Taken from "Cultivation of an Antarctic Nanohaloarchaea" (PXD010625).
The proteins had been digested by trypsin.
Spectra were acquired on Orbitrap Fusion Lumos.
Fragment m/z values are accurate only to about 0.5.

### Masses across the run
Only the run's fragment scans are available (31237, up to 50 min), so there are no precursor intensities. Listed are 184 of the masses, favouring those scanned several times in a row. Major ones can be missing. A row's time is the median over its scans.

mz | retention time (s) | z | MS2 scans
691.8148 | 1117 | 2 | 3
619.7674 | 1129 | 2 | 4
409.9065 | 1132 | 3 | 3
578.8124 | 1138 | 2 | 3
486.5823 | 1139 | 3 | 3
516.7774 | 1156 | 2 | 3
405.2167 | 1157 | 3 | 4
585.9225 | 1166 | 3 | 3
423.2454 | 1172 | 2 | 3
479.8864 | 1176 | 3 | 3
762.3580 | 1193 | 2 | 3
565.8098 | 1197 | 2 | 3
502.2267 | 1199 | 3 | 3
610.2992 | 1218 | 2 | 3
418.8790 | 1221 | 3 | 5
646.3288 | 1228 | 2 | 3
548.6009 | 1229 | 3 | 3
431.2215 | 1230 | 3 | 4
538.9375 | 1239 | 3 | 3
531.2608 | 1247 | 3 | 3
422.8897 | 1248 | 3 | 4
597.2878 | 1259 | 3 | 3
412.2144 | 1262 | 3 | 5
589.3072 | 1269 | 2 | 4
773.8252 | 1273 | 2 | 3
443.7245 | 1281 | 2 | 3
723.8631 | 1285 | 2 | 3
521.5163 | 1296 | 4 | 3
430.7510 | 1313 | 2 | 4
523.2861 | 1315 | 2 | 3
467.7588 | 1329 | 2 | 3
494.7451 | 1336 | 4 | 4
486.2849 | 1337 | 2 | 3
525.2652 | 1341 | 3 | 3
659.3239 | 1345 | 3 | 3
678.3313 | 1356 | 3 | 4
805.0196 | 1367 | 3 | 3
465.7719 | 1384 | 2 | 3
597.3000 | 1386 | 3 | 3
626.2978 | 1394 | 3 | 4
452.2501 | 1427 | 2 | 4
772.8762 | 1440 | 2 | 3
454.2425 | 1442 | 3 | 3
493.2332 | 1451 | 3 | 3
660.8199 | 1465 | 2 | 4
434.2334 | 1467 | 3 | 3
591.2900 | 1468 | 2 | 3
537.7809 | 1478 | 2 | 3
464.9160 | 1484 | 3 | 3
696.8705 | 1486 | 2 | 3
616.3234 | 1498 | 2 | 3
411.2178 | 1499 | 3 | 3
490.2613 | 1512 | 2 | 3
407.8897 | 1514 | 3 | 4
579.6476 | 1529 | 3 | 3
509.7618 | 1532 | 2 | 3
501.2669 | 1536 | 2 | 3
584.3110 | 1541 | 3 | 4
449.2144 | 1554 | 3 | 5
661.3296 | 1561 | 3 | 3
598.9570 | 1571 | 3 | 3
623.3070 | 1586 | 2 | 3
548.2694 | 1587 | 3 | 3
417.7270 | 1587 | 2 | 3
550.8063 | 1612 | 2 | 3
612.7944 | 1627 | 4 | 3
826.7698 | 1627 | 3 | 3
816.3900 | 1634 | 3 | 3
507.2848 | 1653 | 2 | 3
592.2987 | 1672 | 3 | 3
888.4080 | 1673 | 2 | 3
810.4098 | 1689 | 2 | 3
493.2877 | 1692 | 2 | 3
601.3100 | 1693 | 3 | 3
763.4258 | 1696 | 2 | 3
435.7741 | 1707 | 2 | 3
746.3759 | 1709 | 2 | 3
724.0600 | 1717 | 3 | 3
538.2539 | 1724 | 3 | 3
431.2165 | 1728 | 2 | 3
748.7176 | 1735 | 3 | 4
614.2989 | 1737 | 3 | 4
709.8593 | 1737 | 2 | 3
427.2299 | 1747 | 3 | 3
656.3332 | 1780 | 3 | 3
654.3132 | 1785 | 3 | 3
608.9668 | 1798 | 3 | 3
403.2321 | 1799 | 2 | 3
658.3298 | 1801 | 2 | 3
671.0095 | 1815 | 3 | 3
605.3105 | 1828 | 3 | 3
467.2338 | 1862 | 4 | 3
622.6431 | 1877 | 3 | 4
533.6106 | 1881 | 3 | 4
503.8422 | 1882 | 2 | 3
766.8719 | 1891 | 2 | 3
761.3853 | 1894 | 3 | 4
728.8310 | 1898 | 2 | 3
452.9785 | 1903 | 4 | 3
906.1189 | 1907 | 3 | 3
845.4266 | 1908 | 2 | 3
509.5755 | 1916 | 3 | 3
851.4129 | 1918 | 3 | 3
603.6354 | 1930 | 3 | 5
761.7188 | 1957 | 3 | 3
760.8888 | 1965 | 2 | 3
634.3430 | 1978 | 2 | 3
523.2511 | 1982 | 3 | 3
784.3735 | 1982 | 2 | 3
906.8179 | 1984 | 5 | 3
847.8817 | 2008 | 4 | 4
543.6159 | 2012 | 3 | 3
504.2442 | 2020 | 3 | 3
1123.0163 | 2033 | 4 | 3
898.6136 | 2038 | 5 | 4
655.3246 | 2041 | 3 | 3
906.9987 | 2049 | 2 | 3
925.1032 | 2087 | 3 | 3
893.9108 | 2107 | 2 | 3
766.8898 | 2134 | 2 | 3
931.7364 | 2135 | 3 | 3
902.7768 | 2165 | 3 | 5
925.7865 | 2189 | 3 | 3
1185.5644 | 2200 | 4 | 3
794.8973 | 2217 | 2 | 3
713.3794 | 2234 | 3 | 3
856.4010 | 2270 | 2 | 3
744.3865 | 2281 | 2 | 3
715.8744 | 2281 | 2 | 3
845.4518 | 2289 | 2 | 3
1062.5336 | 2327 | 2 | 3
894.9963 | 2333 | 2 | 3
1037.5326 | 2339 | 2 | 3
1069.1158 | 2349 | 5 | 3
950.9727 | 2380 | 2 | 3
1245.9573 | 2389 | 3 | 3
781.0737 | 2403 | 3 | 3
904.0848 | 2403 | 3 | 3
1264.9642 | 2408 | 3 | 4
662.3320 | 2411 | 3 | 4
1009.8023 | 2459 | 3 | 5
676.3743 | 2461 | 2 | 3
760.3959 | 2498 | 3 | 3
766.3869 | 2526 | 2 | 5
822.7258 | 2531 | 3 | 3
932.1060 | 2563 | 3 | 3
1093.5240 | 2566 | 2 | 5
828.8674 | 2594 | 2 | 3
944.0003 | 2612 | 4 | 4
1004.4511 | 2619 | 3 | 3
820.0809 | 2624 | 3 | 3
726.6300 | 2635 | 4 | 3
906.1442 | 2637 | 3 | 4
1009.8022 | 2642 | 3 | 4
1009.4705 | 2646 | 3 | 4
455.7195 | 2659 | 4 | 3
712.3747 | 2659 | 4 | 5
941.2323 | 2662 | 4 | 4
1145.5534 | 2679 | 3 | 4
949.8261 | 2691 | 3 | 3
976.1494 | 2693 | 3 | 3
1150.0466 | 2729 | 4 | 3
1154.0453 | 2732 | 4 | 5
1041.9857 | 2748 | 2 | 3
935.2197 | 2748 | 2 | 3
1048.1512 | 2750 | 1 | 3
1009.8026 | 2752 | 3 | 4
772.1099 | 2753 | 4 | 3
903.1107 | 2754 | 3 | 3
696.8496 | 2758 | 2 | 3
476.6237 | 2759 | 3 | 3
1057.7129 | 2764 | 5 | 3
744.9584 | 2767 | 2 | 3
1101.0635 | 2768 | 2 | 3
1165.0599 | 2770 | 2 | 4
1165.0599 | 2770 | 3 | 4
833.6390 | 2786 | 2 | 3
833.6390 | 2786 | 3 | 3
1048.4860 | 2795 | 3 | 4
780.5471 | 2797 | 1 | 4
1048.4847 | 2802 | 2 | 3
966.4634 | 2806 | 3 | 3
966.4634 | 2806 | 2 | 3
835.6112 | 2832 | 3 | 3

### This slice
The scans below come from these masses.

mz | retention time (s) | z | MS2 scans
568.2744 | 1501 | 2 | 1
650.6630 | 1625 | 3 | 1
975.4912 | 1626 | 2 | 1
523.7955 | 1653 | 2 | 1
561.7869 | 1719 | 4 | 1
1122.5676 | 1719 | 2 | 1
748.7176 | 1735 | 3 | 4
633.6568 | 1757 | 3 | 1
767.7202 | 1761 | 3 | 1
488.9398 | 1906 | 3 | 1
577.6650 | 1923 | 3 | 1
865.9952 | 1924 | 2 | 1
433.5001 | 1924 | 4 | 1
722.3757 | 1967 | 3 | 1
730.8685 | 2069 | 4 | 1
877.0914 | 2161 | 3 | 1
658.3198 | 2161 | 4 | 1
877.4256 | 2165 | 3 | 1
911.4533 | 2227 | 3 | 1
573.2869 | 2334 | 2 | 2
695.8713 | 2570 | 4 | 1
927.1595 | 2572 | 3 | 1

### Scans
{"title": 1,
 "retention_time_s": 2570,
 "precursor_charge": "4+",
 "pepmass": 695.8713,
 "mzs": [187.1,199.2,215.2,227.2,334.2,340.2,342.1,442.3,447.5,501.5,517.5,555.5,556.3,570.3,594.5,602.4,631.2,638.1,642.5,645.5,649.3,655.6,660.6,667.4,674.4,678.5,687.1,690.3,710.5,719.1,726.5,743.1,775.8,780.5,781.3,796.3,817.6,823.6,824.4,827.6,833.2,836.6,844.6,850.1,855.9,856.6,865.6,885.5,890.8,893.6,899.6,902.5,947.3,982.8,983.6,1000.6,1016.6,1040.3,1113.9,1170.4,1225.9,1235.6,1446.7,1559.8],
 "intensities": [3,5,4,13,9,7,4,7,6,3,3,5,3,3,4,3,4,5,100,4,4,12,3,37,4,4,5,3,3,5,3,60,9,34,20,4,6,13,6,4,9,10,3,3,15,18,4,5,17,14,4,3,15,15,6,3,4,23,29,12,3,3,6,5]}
Identified fragments: 743.1 -> y20^3+, 667.4 -> y6, 780.5 -> y7, 1113.9 -> y20^2+, 1040.3 -> y19^2+, 890.8 -> y16^2+, 855.9 -> y23^3+, 982.8 -> y18^2+, 947.3 -> y17^2+, 823.6 -> y22^3+, 1170.4 -> y21^2+, 655.6 -> y18^3+, 775.8 -> y14^2+, 334.2 -> y6^2+, 833.2 -> y15^2+, 442.3 -> y4, 719.1 -> y13^2+, 215.2 -> b2, 517.5 -> y14^3+, 570.3 -> y5, 690.3 -> y12^2+, 187.1 -> a2
Assignment: VDPEIFDALDDLGRTIDNIPKPGIR as its M+1 isotope [99%]

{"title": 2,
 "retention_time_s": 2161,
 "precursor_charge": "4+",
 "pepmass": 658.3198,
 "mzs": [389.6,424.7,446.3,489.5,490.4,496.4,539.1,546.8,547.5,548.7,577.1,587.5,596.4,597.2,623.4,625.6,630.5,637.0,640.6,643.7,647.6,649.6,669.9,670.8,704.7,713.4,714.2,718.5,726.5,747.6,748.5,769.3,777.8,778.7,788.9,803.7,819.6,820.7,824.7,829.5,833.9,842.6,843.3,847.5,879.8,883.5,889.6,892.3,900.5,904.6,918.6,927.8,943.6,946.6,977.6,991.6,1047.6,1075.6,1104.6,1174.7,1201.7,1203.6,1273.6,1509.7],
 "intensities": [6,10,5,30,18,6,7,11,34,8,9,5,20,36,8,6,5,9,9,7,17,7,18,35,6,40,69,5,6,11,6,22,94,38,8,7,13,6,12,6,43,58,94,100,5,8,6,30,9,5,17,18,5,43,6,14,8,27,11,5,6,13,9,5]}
Identified fragments: 847.5 -> b7, 777.8 -> y13^2+, 842.6 -> y14^2+, 946.6 -> b8, 713.4 -> y12^2+, 892.3 -> y15^2+, 489.5 -> y8^2+, 1075.6 -> b9, 769.3 -> b13^2+ or y13-18^2+, 596.4 -> y10^2+, 669.9 -> y11^2+, 927.8 -> y16^2+, 647.6 -> b5, 918.6 -> a8 or y16-18^2+, 546.8 -> y9^2+, 1273.6 -> b11-18, 1047.6 -> a9, 889.6 -> y7-17, 726.5 -> y6-17, 829.5 -> b7-18, 977.6 -> y8, 446.3 -> y3, 1174.7 -> y10-17
Assignment: FREDVEAVEESFVDAYTPVRDR as its M+1 isotope [99%]

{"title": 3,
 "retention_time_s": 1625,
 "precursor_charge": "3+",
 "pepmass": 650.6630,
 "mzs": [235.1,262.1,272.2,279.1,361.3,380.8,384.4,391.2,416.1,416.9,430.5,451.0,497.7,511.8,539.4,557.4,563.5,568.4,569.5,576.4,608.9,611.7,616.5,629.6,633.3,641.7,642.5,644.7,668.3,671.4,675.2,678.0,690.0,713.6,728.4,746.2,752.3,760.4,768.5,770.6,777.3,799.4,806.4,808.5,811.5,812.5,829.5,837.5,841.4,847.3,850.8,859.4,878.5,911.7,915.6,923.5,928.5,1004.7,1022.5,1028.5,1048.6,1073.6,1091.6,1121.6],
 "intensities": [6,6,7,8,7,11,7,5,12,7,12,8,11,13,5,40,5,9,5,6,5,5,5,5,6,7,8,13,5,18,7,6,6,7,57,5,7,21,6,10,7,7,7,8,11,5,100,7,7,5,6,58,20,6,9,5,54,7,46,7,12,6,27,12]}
Identified fragments: 829.5 -> y8, 859.4 -> b8, 728.4 -> y7, 928.5 -> y9, 1022.5 -> b9, 557.4 -> y5, 1091.6 -> y10, 760.4 -> b7, 671.4 -> y6, 511.8 -> b9^2+, 644.7 -> precursor-18^3+, 1121.6 -> b10, 430.5 -> b8^2+, 811.5 -> y8-18, 380.8 -> b7^2+, 841.4 -> b8-18, 361.3 -> y3, 1073.6 -> y10-18, 262.1 -> y2, 611.7 -> b11^2+, 539.4 -> y5-18
Assignment: SPAKTDC(cam)VYVTGNPVVSR [99%]

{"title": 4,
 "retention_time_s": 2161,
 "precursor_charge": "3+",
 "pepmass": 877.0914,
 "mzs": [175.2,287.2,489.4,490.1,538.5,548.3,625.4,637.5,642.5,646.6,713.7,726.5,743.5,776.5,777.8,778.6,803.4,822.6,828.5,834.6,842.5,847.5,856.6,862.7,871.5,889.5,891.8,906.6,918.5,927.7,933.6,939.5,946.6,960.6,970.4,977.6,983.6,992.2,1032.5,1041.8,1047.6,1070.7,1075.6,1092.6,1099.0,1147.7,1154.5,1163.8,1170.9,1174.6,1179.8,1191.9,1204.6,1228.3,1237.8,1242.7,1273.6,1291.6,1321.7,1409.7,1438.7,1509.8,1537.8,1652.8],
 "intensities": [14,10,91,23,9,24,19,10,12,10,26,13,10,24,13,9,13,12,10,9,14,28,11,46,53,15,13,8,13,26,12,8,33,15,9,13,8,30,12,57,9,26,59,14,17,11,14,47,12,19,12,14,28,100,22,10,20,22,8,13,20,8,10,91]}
Identified fragments: 1228.3 -> b21^2+, 1652.8 -> b14, 489.4 -> y8^2+, 1075.6 -> b9, 1041.8 -> y18^2+, 871.5 -> precursor-18^3+, 1163.8 -> y20^2+, 862.7 -> b15^2+, 946.6 -> b8, 992.2 -> y17^2+, 847.5 -> b7, 1204.6 -> b10, 713.7 -> y12^2+, 927.7 -> y16^2+, 548.3 -> b4, 776.5 -> b6, 1291.6 -> b11, 1273.6 -> b11-18, 1438.7 -> b12, 625.4 -> y5-17, 1174.6 -> y10-17, 1099.0 -> y19^2+, 889.5 -> y7-17, 960.6 -> y8-17, 175.2 -> y1, 1092.6 -> y9, 842.5 -> y14^2+, 977.6 -> y8, 726.5 -> y6-17, 642.5 -> y5, 1170.9 -> b20^2+, 1537.8 -> b13, 743.5 -> y6, 287.2 -> b2-17, 646.6 -> b11^2+, 637.5 -> b11-18^2+, 1047.6 -> a9, 538.5 -> b9^2+, 1321.7 -> y11-17, 906.6 -> y7, 1509.8 -> a13
Assignment: FREDVEAVEESFVDAYTPVRDR [99%]

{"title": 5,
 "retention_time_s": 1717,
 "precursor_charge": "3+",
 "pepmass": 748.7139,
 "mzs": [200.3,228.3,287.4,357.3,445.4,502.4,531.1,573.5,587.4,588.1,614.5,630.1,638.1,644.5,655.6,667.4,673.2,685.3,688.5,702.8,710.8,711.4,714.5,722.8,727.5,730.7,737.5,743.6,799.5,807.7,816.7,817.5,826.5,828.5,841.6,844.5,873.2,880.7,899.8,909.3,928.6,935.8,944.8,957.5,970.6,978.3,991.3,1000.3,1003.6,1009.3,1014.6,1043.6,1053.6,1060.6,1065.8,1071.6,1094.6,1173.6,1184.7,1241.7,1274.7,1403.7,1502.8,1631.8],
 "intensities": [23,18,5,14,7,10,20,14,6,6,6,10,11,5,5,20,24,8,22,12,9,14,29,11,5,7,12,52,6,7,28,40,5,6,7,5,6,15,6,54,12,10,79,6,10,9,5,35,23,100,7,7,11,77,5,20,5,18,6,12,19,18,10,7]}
Identified fragments: 1009.3 -> y18^2+, 944.8 -> y17^2+, 1060.6 -> y9, 909.3 -> y16^2+, 817.5 -> y7, 1000.3 -> b18^2+, 714.5 -> b13^2+, 816.7 -> y14^2+, 673.2 -> y18^3+, 200.3 -> a2, 1003.6 -> y8, 688.5 -> y6, 531.1 -> y9^2+, 1071.6 -> b10, 1274.7 -> y11, 1173.6 -> y10, 1403.7 -> y12, 228.3 -> b2, 880.7 -> y15^2+, 573.5 -> y5, 357.3 -> b3, 702.8 -> y12^2+, 1241.7 -> b12, 638.1 -> y11^2+, 1053.6 -> b10-18, 1502.8 -> y13, 970.6 -> b9, 502.4 -> y8^2+, 630.1 -> y17^3+, 710.8 -> y19^3+, 841.6 -> b8, 1631.8 -> y14, 1043.6 -> y9-17, 445.4 -> y4, 799.5 -> y7-18, 1184.7 -> b11, 1065.8 -> y19^2+, 287.4 -> y5^2+, 991.3 -> b18-18^2+
Assignment: NLEAGKEVETLGWEDKQAAR [99%]

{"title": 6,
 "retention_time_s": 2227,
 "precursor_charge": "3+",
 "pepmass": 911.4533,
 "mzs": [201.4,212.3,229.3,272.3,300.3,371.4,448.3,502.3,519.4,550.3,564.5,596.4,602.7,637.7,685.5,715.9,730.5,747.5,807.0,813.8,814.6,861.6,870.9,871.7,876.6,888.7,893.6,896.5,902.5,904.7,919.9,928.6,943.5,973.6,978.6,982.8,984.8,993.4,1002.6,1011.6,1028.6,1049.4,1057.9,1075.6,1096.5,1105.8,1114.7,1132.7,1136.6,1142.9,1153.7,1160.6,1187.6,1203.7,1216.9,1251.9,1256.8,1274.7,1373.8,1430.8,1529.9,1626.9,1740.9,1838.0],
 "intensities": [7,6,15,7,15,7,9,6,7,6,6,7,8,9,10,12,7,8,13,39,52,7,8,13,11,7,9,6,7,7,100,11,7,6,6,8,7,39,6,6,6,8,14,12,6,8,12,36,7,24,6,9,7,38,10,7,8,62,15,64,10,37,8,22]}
Identified fragments: 919.9 -> y18^2+, 1430.8 -> y14, 1274.7 -> y12, 993.4 -> y19^2+, 813.8 -> y16^2+, 1203.7 -> y11, 1626.9 -> y16, 1132.7 -> y10, 1142.9 -> y22^2+, 1838.0 -> y18, 229.3 -> b2, 300.3 -> b3, 1373.8 -> y13, 1057.9 -> y20^2+, 715.9 -> y14^2+, 1114.7 -> y21^2+, 1075.6 -> y9, 928.6 -> y8, 1216.9 -> y23^2+, 1529.9 -> y15, 685.5 -> y6, 893.6 -> b18-18^2+, 1105.8 -> y21-18^2+, 602.7 -> y11^2+, 747.5 -> b7, 1740.9 -> y17, 870.9 -> y17^2+, 1256.8 -> y12-18, 902.5 -> b18^2+, 371.4 -> y3, 730.5 -> b7-17, 973.6 -> b9-18
Assignment: VEAFGNEFPNPVGVAAGFDKNAEVPR as its M+1 isotope [99%]

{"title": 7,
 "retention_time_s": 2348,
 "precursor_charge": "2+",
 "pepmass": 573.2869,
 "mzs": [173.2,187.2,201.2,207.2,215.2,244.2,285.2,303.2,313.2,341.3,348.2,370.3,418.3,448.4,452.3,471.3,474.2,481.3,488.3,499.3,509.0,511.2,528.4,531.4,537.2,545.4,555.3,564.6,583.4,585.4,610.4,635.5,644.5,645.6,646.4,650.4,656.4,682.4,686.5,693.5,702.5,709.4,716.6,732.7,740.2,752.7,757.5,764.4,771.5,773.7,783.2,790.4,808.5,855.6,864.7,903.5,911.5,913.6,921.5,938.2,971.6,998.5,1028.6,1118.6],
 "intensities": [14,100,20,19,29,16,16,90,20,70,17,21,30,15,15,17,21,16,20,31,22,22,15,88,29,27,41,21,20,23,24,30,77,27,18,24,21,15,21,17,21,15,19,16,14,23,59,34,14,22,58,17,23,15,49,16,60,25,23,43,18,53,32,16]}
Identified fragments: 341.3 -> y3, 911.5 -> y7, 998.5 -> y8, 764.4 -> y6, 635.5 -> y5, 511.2 -> b4, 564.6 -> precursor-18^2+, 488.3 -> y4, 207.2 -> a2, 471.3 -> y4-17, 244.2 -> y2
Assignment: FSFEFFPPK [95%]

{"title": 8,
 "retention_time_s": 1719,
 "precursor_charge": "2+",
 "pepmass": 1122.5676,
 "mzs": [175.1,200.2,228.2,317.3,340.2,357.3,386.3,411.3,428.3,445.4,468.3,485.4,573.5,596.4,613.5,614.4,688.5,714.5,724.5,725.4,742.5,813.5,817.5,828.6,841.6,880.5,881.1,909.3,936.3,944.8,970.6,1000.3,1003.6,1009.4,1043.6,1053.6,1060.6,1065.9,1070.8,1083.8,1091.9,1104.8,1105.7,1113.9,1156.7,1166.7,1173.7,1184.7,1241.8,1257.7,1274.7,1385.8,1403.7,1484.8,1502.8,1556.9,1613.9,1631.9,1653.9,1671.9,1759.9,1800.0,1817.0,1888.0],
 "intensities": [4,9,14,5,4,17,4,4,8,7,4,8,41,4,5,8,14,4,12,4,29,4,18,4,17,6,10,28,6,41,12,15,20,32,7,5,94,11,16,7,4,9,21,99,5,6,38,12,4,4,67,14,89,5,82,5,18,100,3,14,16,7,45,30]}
Same neutral mass as scan 5, at another charge and at about the same time. Recurring here: that scan's y12, y13, y14, y15^2+, y16^2+, y17^2+, y18^2+ and y19^2+.
Identified fragments: 1631.9 -> y14, 1113.9 -> precursor-18^2+, 1060.6 -> y9, 1403.7 -> y12, 1502.8 -> y13, 1274.7 -> y11, 1817.0 -> y16, 944.8 -> y17^2+, 573.5 -> y5, 1173.7 -> y10, 1009.4 -> y18^2+, 1888.0 -> y17, 742.5 -> b7, 909.3 -> y16^2+, 1003.6 -> y8, 817.5 -> y7, 1613.9 -> y14-18, 357.3 -> b3, 841.6 -> b8, 1759.9 -> y15, 1000.3 -> y18-18^2+ or b18^2+, 1671.9 -> b15, 688.5 -> y6, 1385.8 -> y12-18, 228.2 -> b2, 724.5 -> b7-18, 970.6 -> b9, 1184.7 -> b11, 1065.9 -> y19^2+, 200.2 -> a2, 428.3 -> b4, 485.4 -> b5, 445.4 -> y4, 1166.7 -> b11-18, 880.5 -> y15^2+, 1053.6 -> b10-18, 613.5 -> b6, 317.3 -> y3, 1484.8 -> y13-18, 1556.9 -> b14, 175.1 -> y1, 1257.7 -> y11-17, 1241.8 -> b12, 813.5 -> a8, 468.3 -> b5-17, 411.3 -> b4-17, 596.4 -> b6-17, 714.5 -> a7, 340.2 -> b3-17, 1653.9 -> b15-18
Assignment: NLEAGKEVETLGWEDKQAAR [99%]

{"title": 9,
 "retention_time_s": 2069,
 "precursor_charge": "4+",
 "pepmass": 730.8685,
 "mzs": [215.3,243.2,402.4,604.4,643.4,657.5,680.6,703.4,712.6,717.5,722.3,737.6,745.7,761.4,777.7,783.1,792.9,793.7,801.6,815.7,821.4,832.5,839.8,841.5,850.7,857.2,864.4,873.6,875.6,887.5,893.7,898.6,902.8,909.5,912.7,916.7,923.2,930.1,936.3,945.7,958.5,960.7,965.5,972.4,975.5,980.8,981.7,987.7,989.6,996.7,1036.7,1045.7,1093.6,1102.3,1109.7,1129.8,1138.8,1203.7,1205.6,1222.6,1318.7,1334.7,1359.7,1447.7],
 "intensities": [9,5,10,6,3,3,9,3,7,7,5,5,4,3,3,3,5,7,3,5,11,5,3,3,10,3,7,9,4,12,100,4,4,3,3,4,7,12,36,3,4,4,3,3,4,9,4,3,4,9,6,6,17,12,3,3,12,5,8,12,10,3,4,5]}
Identified fragments: 936.3 -> y24^3+, 1093.6 -> y10, 1222.6 -> y11, 887.5 -> y23-18^3+ or y23-17^3+, 1102.3 -> b19^2+, 821.4 -> y21^3+, 402.4 -> y3, 1318.7 -> b11, 215.3 -> a2, 680.6 -> y12^2+, 1205.6 -> y11-17, 717.5 -> y6, 1036.7 -> y9, 604.4 -> y5, 243.2 -> b2, 1447.7 -> b12, 832.5 -> y7, 1359.7 -> y12, 916.7 -> y16^2+, 801.6 -> y14^2+
Assignment: LESENIVRFETEIHEGGFDISDVRK as its M+1 isotope [99%]

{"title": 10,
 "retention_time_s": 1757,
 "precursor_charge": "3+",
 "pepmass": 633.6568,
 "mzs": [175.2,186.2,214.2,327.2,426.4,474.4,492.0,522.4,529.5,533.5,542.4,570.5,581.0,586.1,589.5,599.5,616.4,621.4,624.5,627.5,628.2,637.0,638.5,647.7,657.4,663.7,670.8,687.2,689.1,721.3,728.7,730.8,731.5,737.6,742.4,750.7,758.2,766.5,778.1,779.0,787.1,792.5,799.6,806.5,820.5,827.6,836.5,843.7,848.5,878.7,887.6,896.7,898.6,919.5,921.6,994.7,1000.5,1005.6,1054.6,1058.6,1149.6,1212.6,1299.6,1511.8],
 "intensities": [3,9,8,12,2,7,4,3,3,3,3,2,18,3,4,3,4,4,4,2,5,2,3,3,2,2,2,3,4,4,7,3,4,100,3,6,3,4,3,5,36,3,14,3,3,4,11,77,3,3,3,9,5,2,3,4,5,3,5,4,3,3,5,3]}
Identified fragments: 737.6 -> y14^2+, 843.7 -> y16^2+, 787.1 -> y15^2+, 581.0 -> y11^2+, 327.2 -> b3, 186.2 -> a2, 214.2 -> b2, 474.4 -> y4, 624.5 -> b6, 731.5 -> y7, 689.1 -> y13^2+, 589.5 -> y5, 175.2 -> y1, 638.5 -> y12^2+, 887.6 -> y8, 426.4 -> b4
Assignment: NVLVPTDGSERAADALDR [99%]

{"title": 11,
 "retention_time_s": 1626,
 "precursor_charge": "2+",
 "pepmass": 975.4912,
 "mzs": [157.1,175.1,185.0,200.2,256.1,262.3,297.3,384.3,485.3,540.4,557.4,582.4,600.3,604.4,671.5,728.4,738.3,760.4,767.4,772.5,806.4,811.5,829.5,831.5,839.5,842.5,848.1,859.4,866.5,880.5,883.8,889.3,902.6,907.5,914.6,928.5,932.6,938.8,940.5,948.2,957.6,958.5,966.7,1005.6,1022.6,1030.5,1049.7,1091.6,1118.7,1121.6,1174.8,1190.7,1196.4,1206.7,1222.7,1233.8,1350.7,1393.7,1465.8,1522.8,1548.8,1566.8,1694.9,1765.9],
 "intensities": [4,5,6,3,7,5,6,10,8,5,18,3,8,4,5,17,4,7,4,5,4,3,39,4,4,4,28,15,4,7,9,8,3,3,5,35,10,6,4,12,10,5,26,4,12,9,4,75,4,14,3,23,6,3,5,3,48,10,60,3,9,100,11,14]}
The same neutral mass as scan 3, at another charge and at about the same time. Shared peaks include that scan's b10, y2, y5, y6, y7, y8, y9 and y10.
Identified fragments: 1566.8 -> y14, 1091.6 -> y10, 1465.8 -> y13, 1350.7 -> y12, 829.5 -> y8, 928.5 -> y9, 848.1 -> y15^2+, 966.7 -> precursor-18^2+, 1190.7 -> y11, 557.4 -> y5, 728.4 -> y7, 859.4 -> b8, 1765.9 -> y16, 1121.6 -> b10, 1022.6 -> b9, 1694.9 -> y15, 384.3 -> b4, 1393.7 -> b13, 1548.8 -> y14-18, 883.8 -> y16^2+, 600.3 -> b6, 485.3 -> b5, 760.4 -> b7, 256.1 -> b3, 185.0 -> b2, 1222.7 -> b11, 671.5 -> y6, 540.4 -> y5-17, 175.1 -> y1, 262.3 -> y2, 831.5 -> a8, 1005.6 -> b9-17, 842.5 -> b8-17, 582.4 -> b6-18, 811.5 -> y8-18
Assignment: SPAKTDC(cam)VYVTGNPVVSR [99%]

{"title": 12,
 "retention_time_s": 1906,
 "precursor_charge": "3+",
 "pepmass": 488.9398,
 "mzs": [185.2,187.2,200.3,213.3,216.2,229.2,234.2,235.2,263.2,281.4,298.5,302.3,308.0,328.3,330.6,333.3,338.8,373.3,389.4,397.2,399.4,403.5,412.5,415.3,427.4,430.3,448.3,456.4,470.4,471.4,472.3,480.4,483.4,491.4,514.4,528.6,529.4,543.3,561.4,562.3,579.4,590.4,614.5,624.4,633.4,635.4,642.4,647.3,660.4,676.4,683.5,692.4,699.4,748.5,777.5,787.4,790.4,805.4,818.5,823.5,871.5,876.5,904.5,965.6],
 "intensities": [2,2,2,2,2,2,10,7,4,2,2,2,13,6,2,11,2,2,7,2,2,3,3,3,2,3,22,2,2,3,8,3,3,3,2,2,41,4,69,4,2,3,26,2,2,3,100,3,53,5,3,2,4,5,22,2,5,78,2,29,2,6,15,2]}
Identified fragments: 642.4 -> b6, 805.4 -> b7, 561.4 -> y5, 660.4 -> y6, 529.4 -> b5, 823.5 -> y7, 614.5 -> a6, 448.3 -> y4, 777.5 -> a7, 904.5 -> b8, 333.3 -> y3, 234.2 -> y2, 472.3 -> b4, 562.3 -> y5 13C, 543.3 -> y5-18, 683.5 -> y12^2+, 412.5 -> y7^2+, 430.3 -> y4-18, 624.4 -> b6-18, 216.2 -> y2-18
Assignment: VRTDGLYVLDVSK [99%]

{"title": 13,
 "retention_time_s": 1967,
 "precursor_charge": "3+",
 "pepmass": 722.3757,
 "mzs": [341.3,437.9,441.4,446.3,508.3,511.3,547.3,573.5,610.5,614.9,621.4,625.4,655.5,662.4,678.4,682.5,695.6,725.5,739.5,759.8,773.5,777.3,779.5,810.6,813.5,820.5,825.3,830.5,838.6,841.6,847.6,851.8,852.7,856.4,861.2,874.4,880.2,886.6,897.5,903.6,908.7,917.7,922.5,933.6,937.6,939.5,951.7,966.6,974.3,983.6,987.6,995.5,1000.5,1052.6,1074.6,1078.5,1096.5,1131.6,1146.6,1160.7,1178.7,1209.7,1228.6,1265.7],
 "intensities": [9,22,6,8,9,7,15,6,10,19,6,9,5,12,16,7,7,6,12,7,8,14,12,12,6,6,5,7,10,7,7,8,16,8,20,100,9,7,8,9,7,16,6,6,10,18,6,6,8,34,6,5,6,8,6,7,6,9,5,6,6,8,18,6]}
Identified fragments: 874.4 -> y8, 437.9 -> y8^2+, 614.9 -> y12^2+, 1228.6 -> y12, 547.3 -> y5, 777.3 -> y7, 662.4 -> y6, 739.5 -> b7, 937.6 -> b9, 610.5 -> b6, 1131.6 -> y11, 341.3 -> b3, 851.8 -> b17-18^2+, 856.4 -> y17^2+ or y8-18, 446.3 -> y4, 511.3 -> b5, 987.6 -> y9, 1160.7 -> b12-18, 1178.7 -> b12, 1074.6 -> y10
Assignment: LVQIGVEPTPGSLPDDTPSSR [99%]

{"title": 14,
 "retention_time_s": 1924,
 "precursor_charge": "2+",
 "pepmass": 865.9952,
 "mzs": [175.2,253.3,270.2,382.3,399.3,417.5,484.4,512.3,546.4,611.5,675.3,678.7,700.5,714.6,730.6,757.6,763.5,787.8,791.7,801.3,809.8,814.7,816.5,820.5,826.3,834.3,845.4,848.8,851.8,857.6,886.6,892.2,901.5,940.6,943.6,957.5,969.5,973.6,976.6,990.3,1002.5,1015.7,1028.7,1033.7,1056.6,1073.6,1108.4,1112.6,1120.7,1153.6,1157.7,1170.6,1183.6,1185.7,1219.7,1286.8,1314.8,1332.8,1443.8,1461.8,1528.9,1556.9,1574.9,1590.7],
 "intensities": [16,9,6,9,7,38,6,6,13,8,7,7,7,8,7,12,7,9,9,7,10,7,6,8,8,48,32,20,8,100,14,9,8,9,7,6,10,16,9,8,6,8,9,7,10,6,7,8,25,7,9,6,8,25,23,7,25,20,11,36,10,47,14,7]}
Identified fragments: 1556.9 -> b13, 417.5 -> y3, 1461.8 -> y12, 845.4 -> y7, 1120.7 -> y9, 1314.8 -> b11, 1185.7 -> b10, 1219.7 -> y10, 1332.8 -> y11, 175.2 -> y1, 973.6 -> y8, 886.6 -> b7, 546.4 -> y4, 1443.8 -> y12-18, 1528.9 -> a13, 1056.6 -> b9, 809.8 -> y13^2+, 382.3 -> b3-17, 253.3 -> b2-17, 1028.7 -> a9, 1157.7 -> a10, 714.6 -> b12^2+, 611.5 -> b5, 943.6 -> b8, 675.3 -> y5, 1286.8 -> a11, 730.6 -> a6, 270.2 -> b2, 484.4 -> a4, 512.3 -> b4
Assignment: LREIVFKGIEEIER [99%]

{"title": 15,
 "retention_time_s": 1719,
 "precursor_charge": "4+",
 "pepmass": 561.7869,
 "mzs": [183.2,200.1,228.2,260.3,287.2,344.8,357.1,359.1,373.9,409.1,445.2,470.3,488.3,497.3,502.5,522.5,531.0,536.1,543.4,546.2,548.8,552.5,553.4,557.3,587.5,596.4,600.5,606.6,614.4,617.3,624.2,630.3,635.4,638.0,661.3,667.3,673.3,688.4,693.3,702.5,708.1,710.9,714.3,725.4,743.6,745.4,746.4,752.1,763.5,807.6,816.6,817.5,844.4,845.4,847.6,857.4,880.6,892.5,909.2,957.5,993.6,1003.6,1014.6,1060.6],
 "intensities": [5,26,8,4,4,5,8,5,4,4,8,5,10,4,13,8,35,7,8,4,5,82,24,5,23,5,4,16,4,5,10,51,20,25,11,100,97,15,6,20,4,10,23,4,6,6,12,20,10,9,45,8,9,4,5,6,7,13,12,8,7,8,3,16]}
The same neutral mass as scan 5, in a different charge state and at about the same time. The peaks in common include that scan's y11^2+, y12^2+, y14^2+, y15^2+, y16^2+, y17^3+, y18^3+ and y19^3+.
Identified fragments: 667.3 -> b18^3+, 673.3 -> y18^3+, 630.3 -> y17^3+, 816.6 -> y14^2+, 531.0 -> y9^2+, 200.1 -> a2, 638.0 -> y11^2+, 714.3 -> b13^2+ or a7, 587.5 -> y10^2+ or y15^3+, 702.5 -> y12^2+, 752.1 -> y13^2+, 1060.6 -> y9, 606.6 -> y16^3+, 688.4 -> y6, 502.5 -> y8^2+, 909.2 -> y16^2+, 710.9 -> y19^3+, 807.6 -> y14-18^2+, 445.2 -> y4, 357.1 -> b3, 1003.6 -> y8, 880.6 -> y15^2+, 344.8 -> y6^2+, 287.2 -> y5^2+, 725.4 -> b7-17
Assignment: NLEAGKEVETLGWEDKQAAR [99%]

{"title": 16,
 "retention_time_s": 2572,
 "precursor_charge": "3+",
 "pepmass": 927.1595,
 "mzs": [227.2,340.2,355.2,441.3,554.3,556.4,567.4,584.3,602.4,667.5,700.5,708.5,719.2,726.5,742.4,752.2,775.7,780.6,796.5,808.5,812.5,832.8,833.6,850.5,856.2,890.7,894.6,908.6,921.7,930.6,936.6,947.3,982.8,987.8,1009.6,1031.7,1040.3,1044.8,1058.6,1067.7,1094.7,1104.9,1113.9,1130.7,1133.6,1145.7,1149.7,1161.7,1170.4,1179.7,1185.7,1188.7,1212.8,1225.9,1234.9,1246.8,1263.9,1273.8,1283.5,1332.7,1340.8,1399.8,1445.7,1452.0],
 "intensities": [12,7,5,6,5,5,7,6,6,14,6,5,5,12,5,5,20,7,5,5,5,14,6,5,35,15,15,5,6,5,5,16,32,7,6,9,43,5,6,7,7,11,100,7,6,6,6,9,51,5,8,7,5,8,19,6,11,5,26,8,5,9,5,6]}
Identified fragments: 1113.9 -> y20^2+, 1170.4 -> y21^2+, 1040.3 -> y19^2+, 856.2 -> y23^3+, 982.8 -> y18^2+, 1283.5 -> y23^2+, 775.7 -> y14^2+, 1234.9 -> y22^2+, 947.3 -> y17^2+, 894.6 -> y8, 890.7 -> y16^2+, 667.5 -> y6, 832.8 -> y15^2+, 441.3 -> b4, 1009.6 -> y9, 1246.8 -> b23^2+, 554.3 -> b5, 1340.8 -> y24^2+, 719.2 -> y13^2+
Assignment: VDPEIFDALDDLGRTIDNIPKPGIR [99%]

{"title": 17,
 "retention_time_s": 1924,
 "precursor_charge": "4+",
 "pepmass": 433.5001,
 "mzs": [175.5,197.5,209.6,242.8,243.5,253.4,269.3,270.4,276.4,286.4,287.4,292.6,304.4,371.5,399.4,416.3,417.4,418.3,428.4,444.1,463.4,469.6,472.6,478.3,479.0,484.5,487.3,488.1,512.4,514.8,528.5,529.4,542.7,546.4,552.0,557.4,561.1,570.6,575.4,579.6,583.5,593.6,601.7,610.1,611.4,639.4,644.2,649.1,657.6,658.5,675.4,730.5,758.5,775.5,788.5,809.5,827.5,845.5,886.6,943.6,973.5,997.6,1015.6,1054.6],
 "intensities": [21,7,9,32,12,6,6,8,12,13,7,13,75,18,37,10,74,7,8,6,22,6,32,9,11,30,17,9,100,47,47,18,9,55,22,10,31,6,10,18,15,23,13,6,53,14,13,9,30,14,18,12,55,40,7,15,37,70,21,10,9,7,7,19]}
The same neutral mass as scan 14, in a different charge state and at about the same time. The peaks in common include that scan's b7, b8, y3, y4, y5, y7, y8 and y13^2+.
Identified fragments: 512.4 -> b4, 304.4 -> y2, 417.4 -> y3, 845.5 -> y7, 758.5 -> b6, 546.4 -> y4, 611.4 -> b5, 399.4 -> b3, 472.6 -> b8^2+, 561.1 -> y9^2+, 484.5 -> a4, 593.6 -> b10^2+ or b5-18, 463.4 -> b8-18^2+, 552.0 -> y9-18^2+, 886.6 -> b7, 675.4 -> y5, 487.3 -> y8^2+, 809.5 -> y13^2+, 583.5 -> a5, 601.7 -> y10-18^2+, 943.6 -> b8, 649.1 -> b11-18^2+, 973.5 -> y8, 270.4 -> b2, 418.3 -> y3 13C, 788.5 -> y6, 253.4 -> b2-17, 444.1 -> b7^2+
Assignment: LREIVFKGIEEIER [99%]

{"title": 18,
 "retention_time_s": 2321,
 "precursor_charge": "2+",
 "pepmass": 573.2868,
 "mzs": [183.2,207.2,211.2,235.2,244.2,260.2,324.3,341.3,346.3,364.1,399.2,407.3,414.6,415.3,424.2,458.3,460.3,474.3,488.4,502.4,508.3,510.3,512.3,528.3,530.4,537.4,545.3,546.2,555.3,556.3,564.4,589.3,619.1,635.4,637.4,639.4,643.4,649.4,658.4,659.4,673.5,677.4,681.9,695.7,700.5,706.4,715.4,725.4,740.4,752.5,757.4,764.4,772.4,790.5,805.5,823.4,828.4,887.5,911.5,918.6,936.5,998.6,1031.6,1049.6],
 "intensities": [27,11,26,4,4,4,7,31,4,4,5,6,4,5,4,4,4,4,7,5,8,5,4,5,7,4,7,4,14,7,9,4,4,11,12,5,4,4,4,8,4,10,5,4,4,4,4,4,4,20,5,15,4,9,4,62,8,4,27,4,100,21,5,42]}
The same precursor as scan 7 and at about the same time. The peaks in common include scan 7's y2, y3, y4, y5, y6, y7 and y8.
Identified fragments: 341.3 -> y3, 911.5 -> y7, 998.6 -> y8, 764.4 -> y6, 635.4 -> y5, 207.2 -> a2, 564.4 -> precursor-18^2+, 324.3 -> y3-17, 488.4 -> y4, 235.2 -> b2, 364.1 -> b3-18, 805.5 -> b6, 244.2 -> y2, 658.4 -> b5
Assignment: FSFEFFPPK [98%]

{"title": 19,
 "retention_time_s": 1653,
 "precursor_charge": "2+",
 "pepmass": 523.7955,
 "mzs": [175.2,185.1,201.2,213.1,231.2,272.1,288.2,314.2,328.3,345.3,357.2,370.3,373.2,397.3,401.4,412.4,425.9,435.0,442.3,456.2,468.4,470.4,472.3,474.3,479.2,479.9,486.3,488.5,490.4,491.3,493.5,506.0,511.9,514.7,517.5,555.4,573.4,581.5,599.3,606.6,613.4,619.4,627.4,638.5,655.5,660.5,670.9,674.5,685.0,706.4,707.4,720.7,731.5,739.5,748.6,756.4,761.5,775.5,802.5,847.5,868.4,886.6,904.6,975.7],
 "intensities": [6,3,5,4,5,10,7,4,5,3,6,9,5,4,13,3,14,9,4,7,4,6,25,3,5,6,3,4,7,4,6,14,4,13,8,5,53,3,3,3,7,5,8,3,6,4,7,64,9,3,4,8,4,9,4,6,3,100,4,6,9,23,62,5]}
Identified fragments: 775.5 -> y7, 674.5 -> y6, 904.6 -> y8, 573.4 -> y5, 472.3 -> y4, 886.6 -> y8-18, 401.4 -> y3, 514.7 -> precursor-18^2+, 272.1 -> b3, 456.2 -> b5-18, 288.2 -> y2, 175.2 -> y1, 373.2 -> b4, 555.4 -> y5-18, 345.3 -> a4, 474.3 -> b5
Assignment: AAETTTALLR [99%]

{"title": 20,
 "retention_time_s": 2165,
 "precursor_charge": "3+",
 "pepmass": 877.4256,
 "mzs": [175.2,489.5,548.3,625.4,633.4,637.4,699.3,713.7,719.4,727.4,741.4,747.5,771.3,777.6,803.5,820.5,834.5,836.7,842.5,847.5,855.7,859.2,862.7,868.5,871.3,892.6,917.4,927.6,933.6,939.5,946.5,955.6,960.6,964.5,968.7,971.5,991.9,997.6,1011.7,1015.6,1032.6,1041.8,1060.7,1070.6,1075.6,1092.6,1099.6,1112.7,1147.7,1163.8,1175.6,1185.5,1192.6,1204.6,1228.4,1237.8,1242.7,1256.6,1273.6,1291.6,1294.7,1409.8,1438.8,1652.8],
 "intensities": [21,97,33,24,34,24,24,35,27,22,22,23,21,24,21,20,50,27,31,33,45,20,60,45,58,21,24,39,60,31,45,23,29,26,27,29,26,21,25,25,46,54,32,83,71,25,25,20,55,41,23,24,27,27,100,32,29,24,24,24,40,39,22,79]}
Identified fragments: 1228.4 -> b21^2+, 489.5 -> y8^2+, 1652.8 -> b14, 1075.6 -> b9, 862.7 -> b15^2+, 871.3 -> precursor-18^3+, 1041.8 -> y18^2+, 946.5 -> b8, 1163.8 -> y20^2+, 927.6 -> y16^2+, 713.7 -> y12^2+, 847.5 -> b7, 548.3 -> b4, 842.5 -> y14^2+, 960.6 -> y8-17, 1204.6 -> b10, 991.9 -> y17^2+, 1092.6 -> y9, 625.4 -> y5-17, 1273.6 -> b11-18, 1291.6 -> b11, 637.4 -> b11-18^2+, 1438.8 -> b12, 175.2 -> y1
Assignment: FREDVEAVEESFVDAYTPVRDR as its M+1 isotope [99%]

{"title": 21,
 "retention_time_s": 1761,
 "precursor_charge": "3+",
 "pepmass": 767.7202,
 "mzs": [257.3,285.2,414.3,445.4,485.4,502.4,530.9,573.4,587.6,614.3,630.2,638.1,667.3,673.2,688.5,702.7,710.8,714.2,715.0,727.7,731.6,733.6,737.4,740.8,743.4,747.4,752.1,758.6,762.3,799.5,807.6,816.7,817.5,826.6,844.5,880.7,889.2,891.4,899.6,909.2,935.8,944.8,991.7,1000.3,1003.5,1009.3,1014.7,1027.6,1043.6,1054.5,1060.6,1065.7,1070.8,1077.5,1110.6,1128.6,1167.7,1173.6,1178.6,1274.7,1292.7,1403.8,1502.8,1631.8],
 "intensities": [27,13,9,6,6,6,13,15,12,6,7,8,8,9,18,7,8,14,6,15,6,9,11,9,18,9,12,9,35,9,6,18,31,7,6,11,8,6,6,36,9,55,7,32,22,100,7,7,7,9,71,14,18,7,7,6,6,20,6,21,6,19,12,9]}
Compared with scan 8, this peptide measures about 57.02 Da heavier. Recurring here: that scan's y12, y13, y14, y15^2+, y16^2+, y17^2+, y18^2+ and y19^2+. Shifted by that mass: that scan's b2 to 285.2, b3 to 414.3, b4 to 485.4, b7 to 799.5, b9 to 1027.6.
Identified fragments: 1009.3 -> y18^2+, 1060.6 -> y9, 944.8 -> y17^2+, 909.2 -> y16^2+, 1000.3 -> y18-18^2+, 817.5 -> y7, 257.3 -> a2, 1003.5 -> y8, 1274.7 -> y11, 1173.6 -> y10, 1403.8 -> y12, 688.5 -> y6, 816.7 -> y14^2+, 573.4 -> y5, 1065.7 -> y19^2+, 285.2 -> b2, 530.9 -> y9^2+, 752.1 -> y13^2+, 1502.8 -> y13, 587.6 -> y10^2+, 880.7 -> y15^2+, 1631.8 -> y14, 935.8 -> y17-18^2+, 414.3 -> b3, 673.2 -> y18^3+, 799.5 -> b7, 710.8 -> y19^3+, 638.1 -> y11^2+, 1027.6 -> b9, 1110.6 -> b10-18, 702.7 -> y12^2+, 630.2 -> y17^3+, 1043.6 -> y9-17, 502.4 -> y8^2+, 1128.6 -> b10, 445.4 -> y4, 485.4 -> b4
Assignment: (cam)-NLEAGKEVETLGWEDKQAAR [90%]

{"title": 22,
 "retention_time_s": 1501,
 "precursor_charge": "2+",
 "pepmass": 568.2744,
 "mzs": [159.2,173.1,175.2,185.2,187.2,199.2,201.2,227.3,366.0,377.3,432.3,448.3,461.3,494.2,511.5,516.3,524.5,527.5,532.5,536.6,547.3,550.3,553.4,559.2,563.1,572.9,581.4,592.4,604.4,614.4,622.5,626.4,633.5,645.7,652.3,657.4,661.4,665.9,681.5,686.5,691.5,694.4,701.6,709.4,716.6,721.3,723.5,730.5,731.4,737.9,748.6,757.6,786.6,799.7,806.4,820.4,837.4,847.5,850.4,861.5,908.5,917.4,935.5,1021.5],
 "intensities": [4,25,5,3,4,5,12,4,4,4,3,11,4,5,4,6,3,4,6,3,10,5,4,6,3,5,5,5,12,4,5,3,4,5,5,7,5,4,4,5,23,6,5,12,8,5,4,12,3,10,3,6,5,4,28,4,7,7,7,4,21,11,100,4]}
Identified fragments: 935.5 -> y9, 806.4 -> y8, 173.1 -> a2, 691.5 -> y7, 201.2 -> b2, 604.4 -> y6, 917.4 -> y9-18, 448.3 -> y4, 547.3 -> y5, 175.2 -> y1, 377.3 -> y3
Assignment: TVEDSGVAAMR [99%]

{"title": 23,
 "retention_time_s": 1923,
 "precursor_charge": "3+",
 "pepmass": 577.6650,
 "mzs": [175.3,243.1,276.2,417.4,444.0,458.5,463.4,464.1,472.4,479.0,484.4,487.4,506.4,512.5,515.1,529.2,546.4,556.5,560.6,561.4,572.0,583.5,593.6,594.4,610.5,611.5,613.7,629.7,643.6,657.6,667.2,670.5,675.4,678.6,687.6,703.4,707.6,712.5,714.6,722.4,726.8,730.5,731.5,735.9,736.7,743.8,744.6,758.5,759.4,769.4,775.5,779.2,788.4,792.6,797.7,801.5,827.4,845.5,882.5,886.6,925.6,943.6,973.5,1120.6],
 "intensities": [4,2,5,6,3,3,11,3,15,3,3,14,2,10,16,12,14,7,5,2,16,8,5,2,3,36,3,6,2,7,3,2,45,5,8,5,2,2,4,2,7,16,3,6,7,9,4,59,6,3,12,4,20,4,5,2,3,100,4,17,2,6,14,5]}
Same neutral mass as scan 17, at another charge and at about the same time. The peaks in common include scan 17's b8^2+, y3, y4, y5, y6, y7, y8 and y8^2+.
Identified fragments: 845.5 -> y7, 758.5 -> b6, 675.4 -> y5, 611.5 -> b5, 788.4 -> y6, 886.6 -> b7, 572.0 -> precursor-18^3+, 730.5 -> a6, 472.4 -> b8^2+, 546.4 -> y4, 487.4 -> y8^2+, 973.5 -> y8, 529.2 -> b9^2+, 463.4 -> b8-18^2+, 512.5 -> b4, 583.5 -> a5, 759.4 -> b6 13C, 943.6 -> b8, 417.4 -> y3, 1120.6 -> y9, 779.2 -> b13^2+, 175.3 -> y1, 714.6 -> b12^2+, 827.4 -> y7-18, 444.0 -> b7^2+, 610.5 -> y10^2+, 484.4 -> a4
Assignment: LREIVFKGIEEIER [99%]

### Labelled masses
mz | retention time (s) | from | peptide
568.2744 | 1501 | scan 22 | TVEDSGVAAMR
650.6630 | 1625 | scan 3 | SPAKTDC(cam)VYVTGNPVVSR
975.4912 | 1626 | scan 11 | SPAKTDC(cam)VYVTGNPVVSR
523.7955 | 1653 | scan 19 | AAETTTALLR
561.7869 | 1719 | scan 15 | NLEAGKEVETLGWEDKQAAR
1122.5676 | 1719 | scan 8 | NLEAGKEVETLGWEDKQAAR
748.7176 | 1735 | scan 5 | NLEAGKEVETLGWEDKQAAR
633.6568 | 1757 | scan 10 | NVLVPTDGSERAADALDR
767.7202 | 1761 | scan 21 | (cam)-NLEAGKEVETLGWEDKQAAR
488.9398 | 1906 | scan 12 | VRTDGLYVLDVSK
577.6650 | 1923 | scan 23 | LREIVFKGIEEIER
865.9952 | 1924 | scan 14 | LREIVFKGIEEIER
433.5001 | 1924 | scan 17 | LREIVFKGIEEIER
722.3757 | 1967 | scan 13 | LVQIGVEPTPGSLPDDTPSSR
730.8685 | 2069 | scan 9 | LESENIVRFETEIHEGGFDISDVRK as its M+1 isotope
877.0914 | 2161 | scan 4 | FREDVEAVEESFVDAYTPVRDR
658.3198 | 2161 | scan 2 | FREDVEAVEESFVDAYTPVRDR as its M+1 isotope
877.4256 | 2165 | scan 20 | FREDVEAVEESFVDAYTPVRDR as its M+1 isotope
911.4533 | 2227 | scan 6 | VEAFGNEFPNPVGVAAGFDKNAEVPR as its M+1 isotope
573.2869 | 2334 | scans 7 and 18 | FSFEFFPPK
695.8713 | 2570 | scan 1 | VDPEIFDALDDLGRTIDNIPKPGIR as its M+1 isotope
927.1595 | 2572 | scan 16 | VDPEIFDALDDLGRTIDNIPKPGIR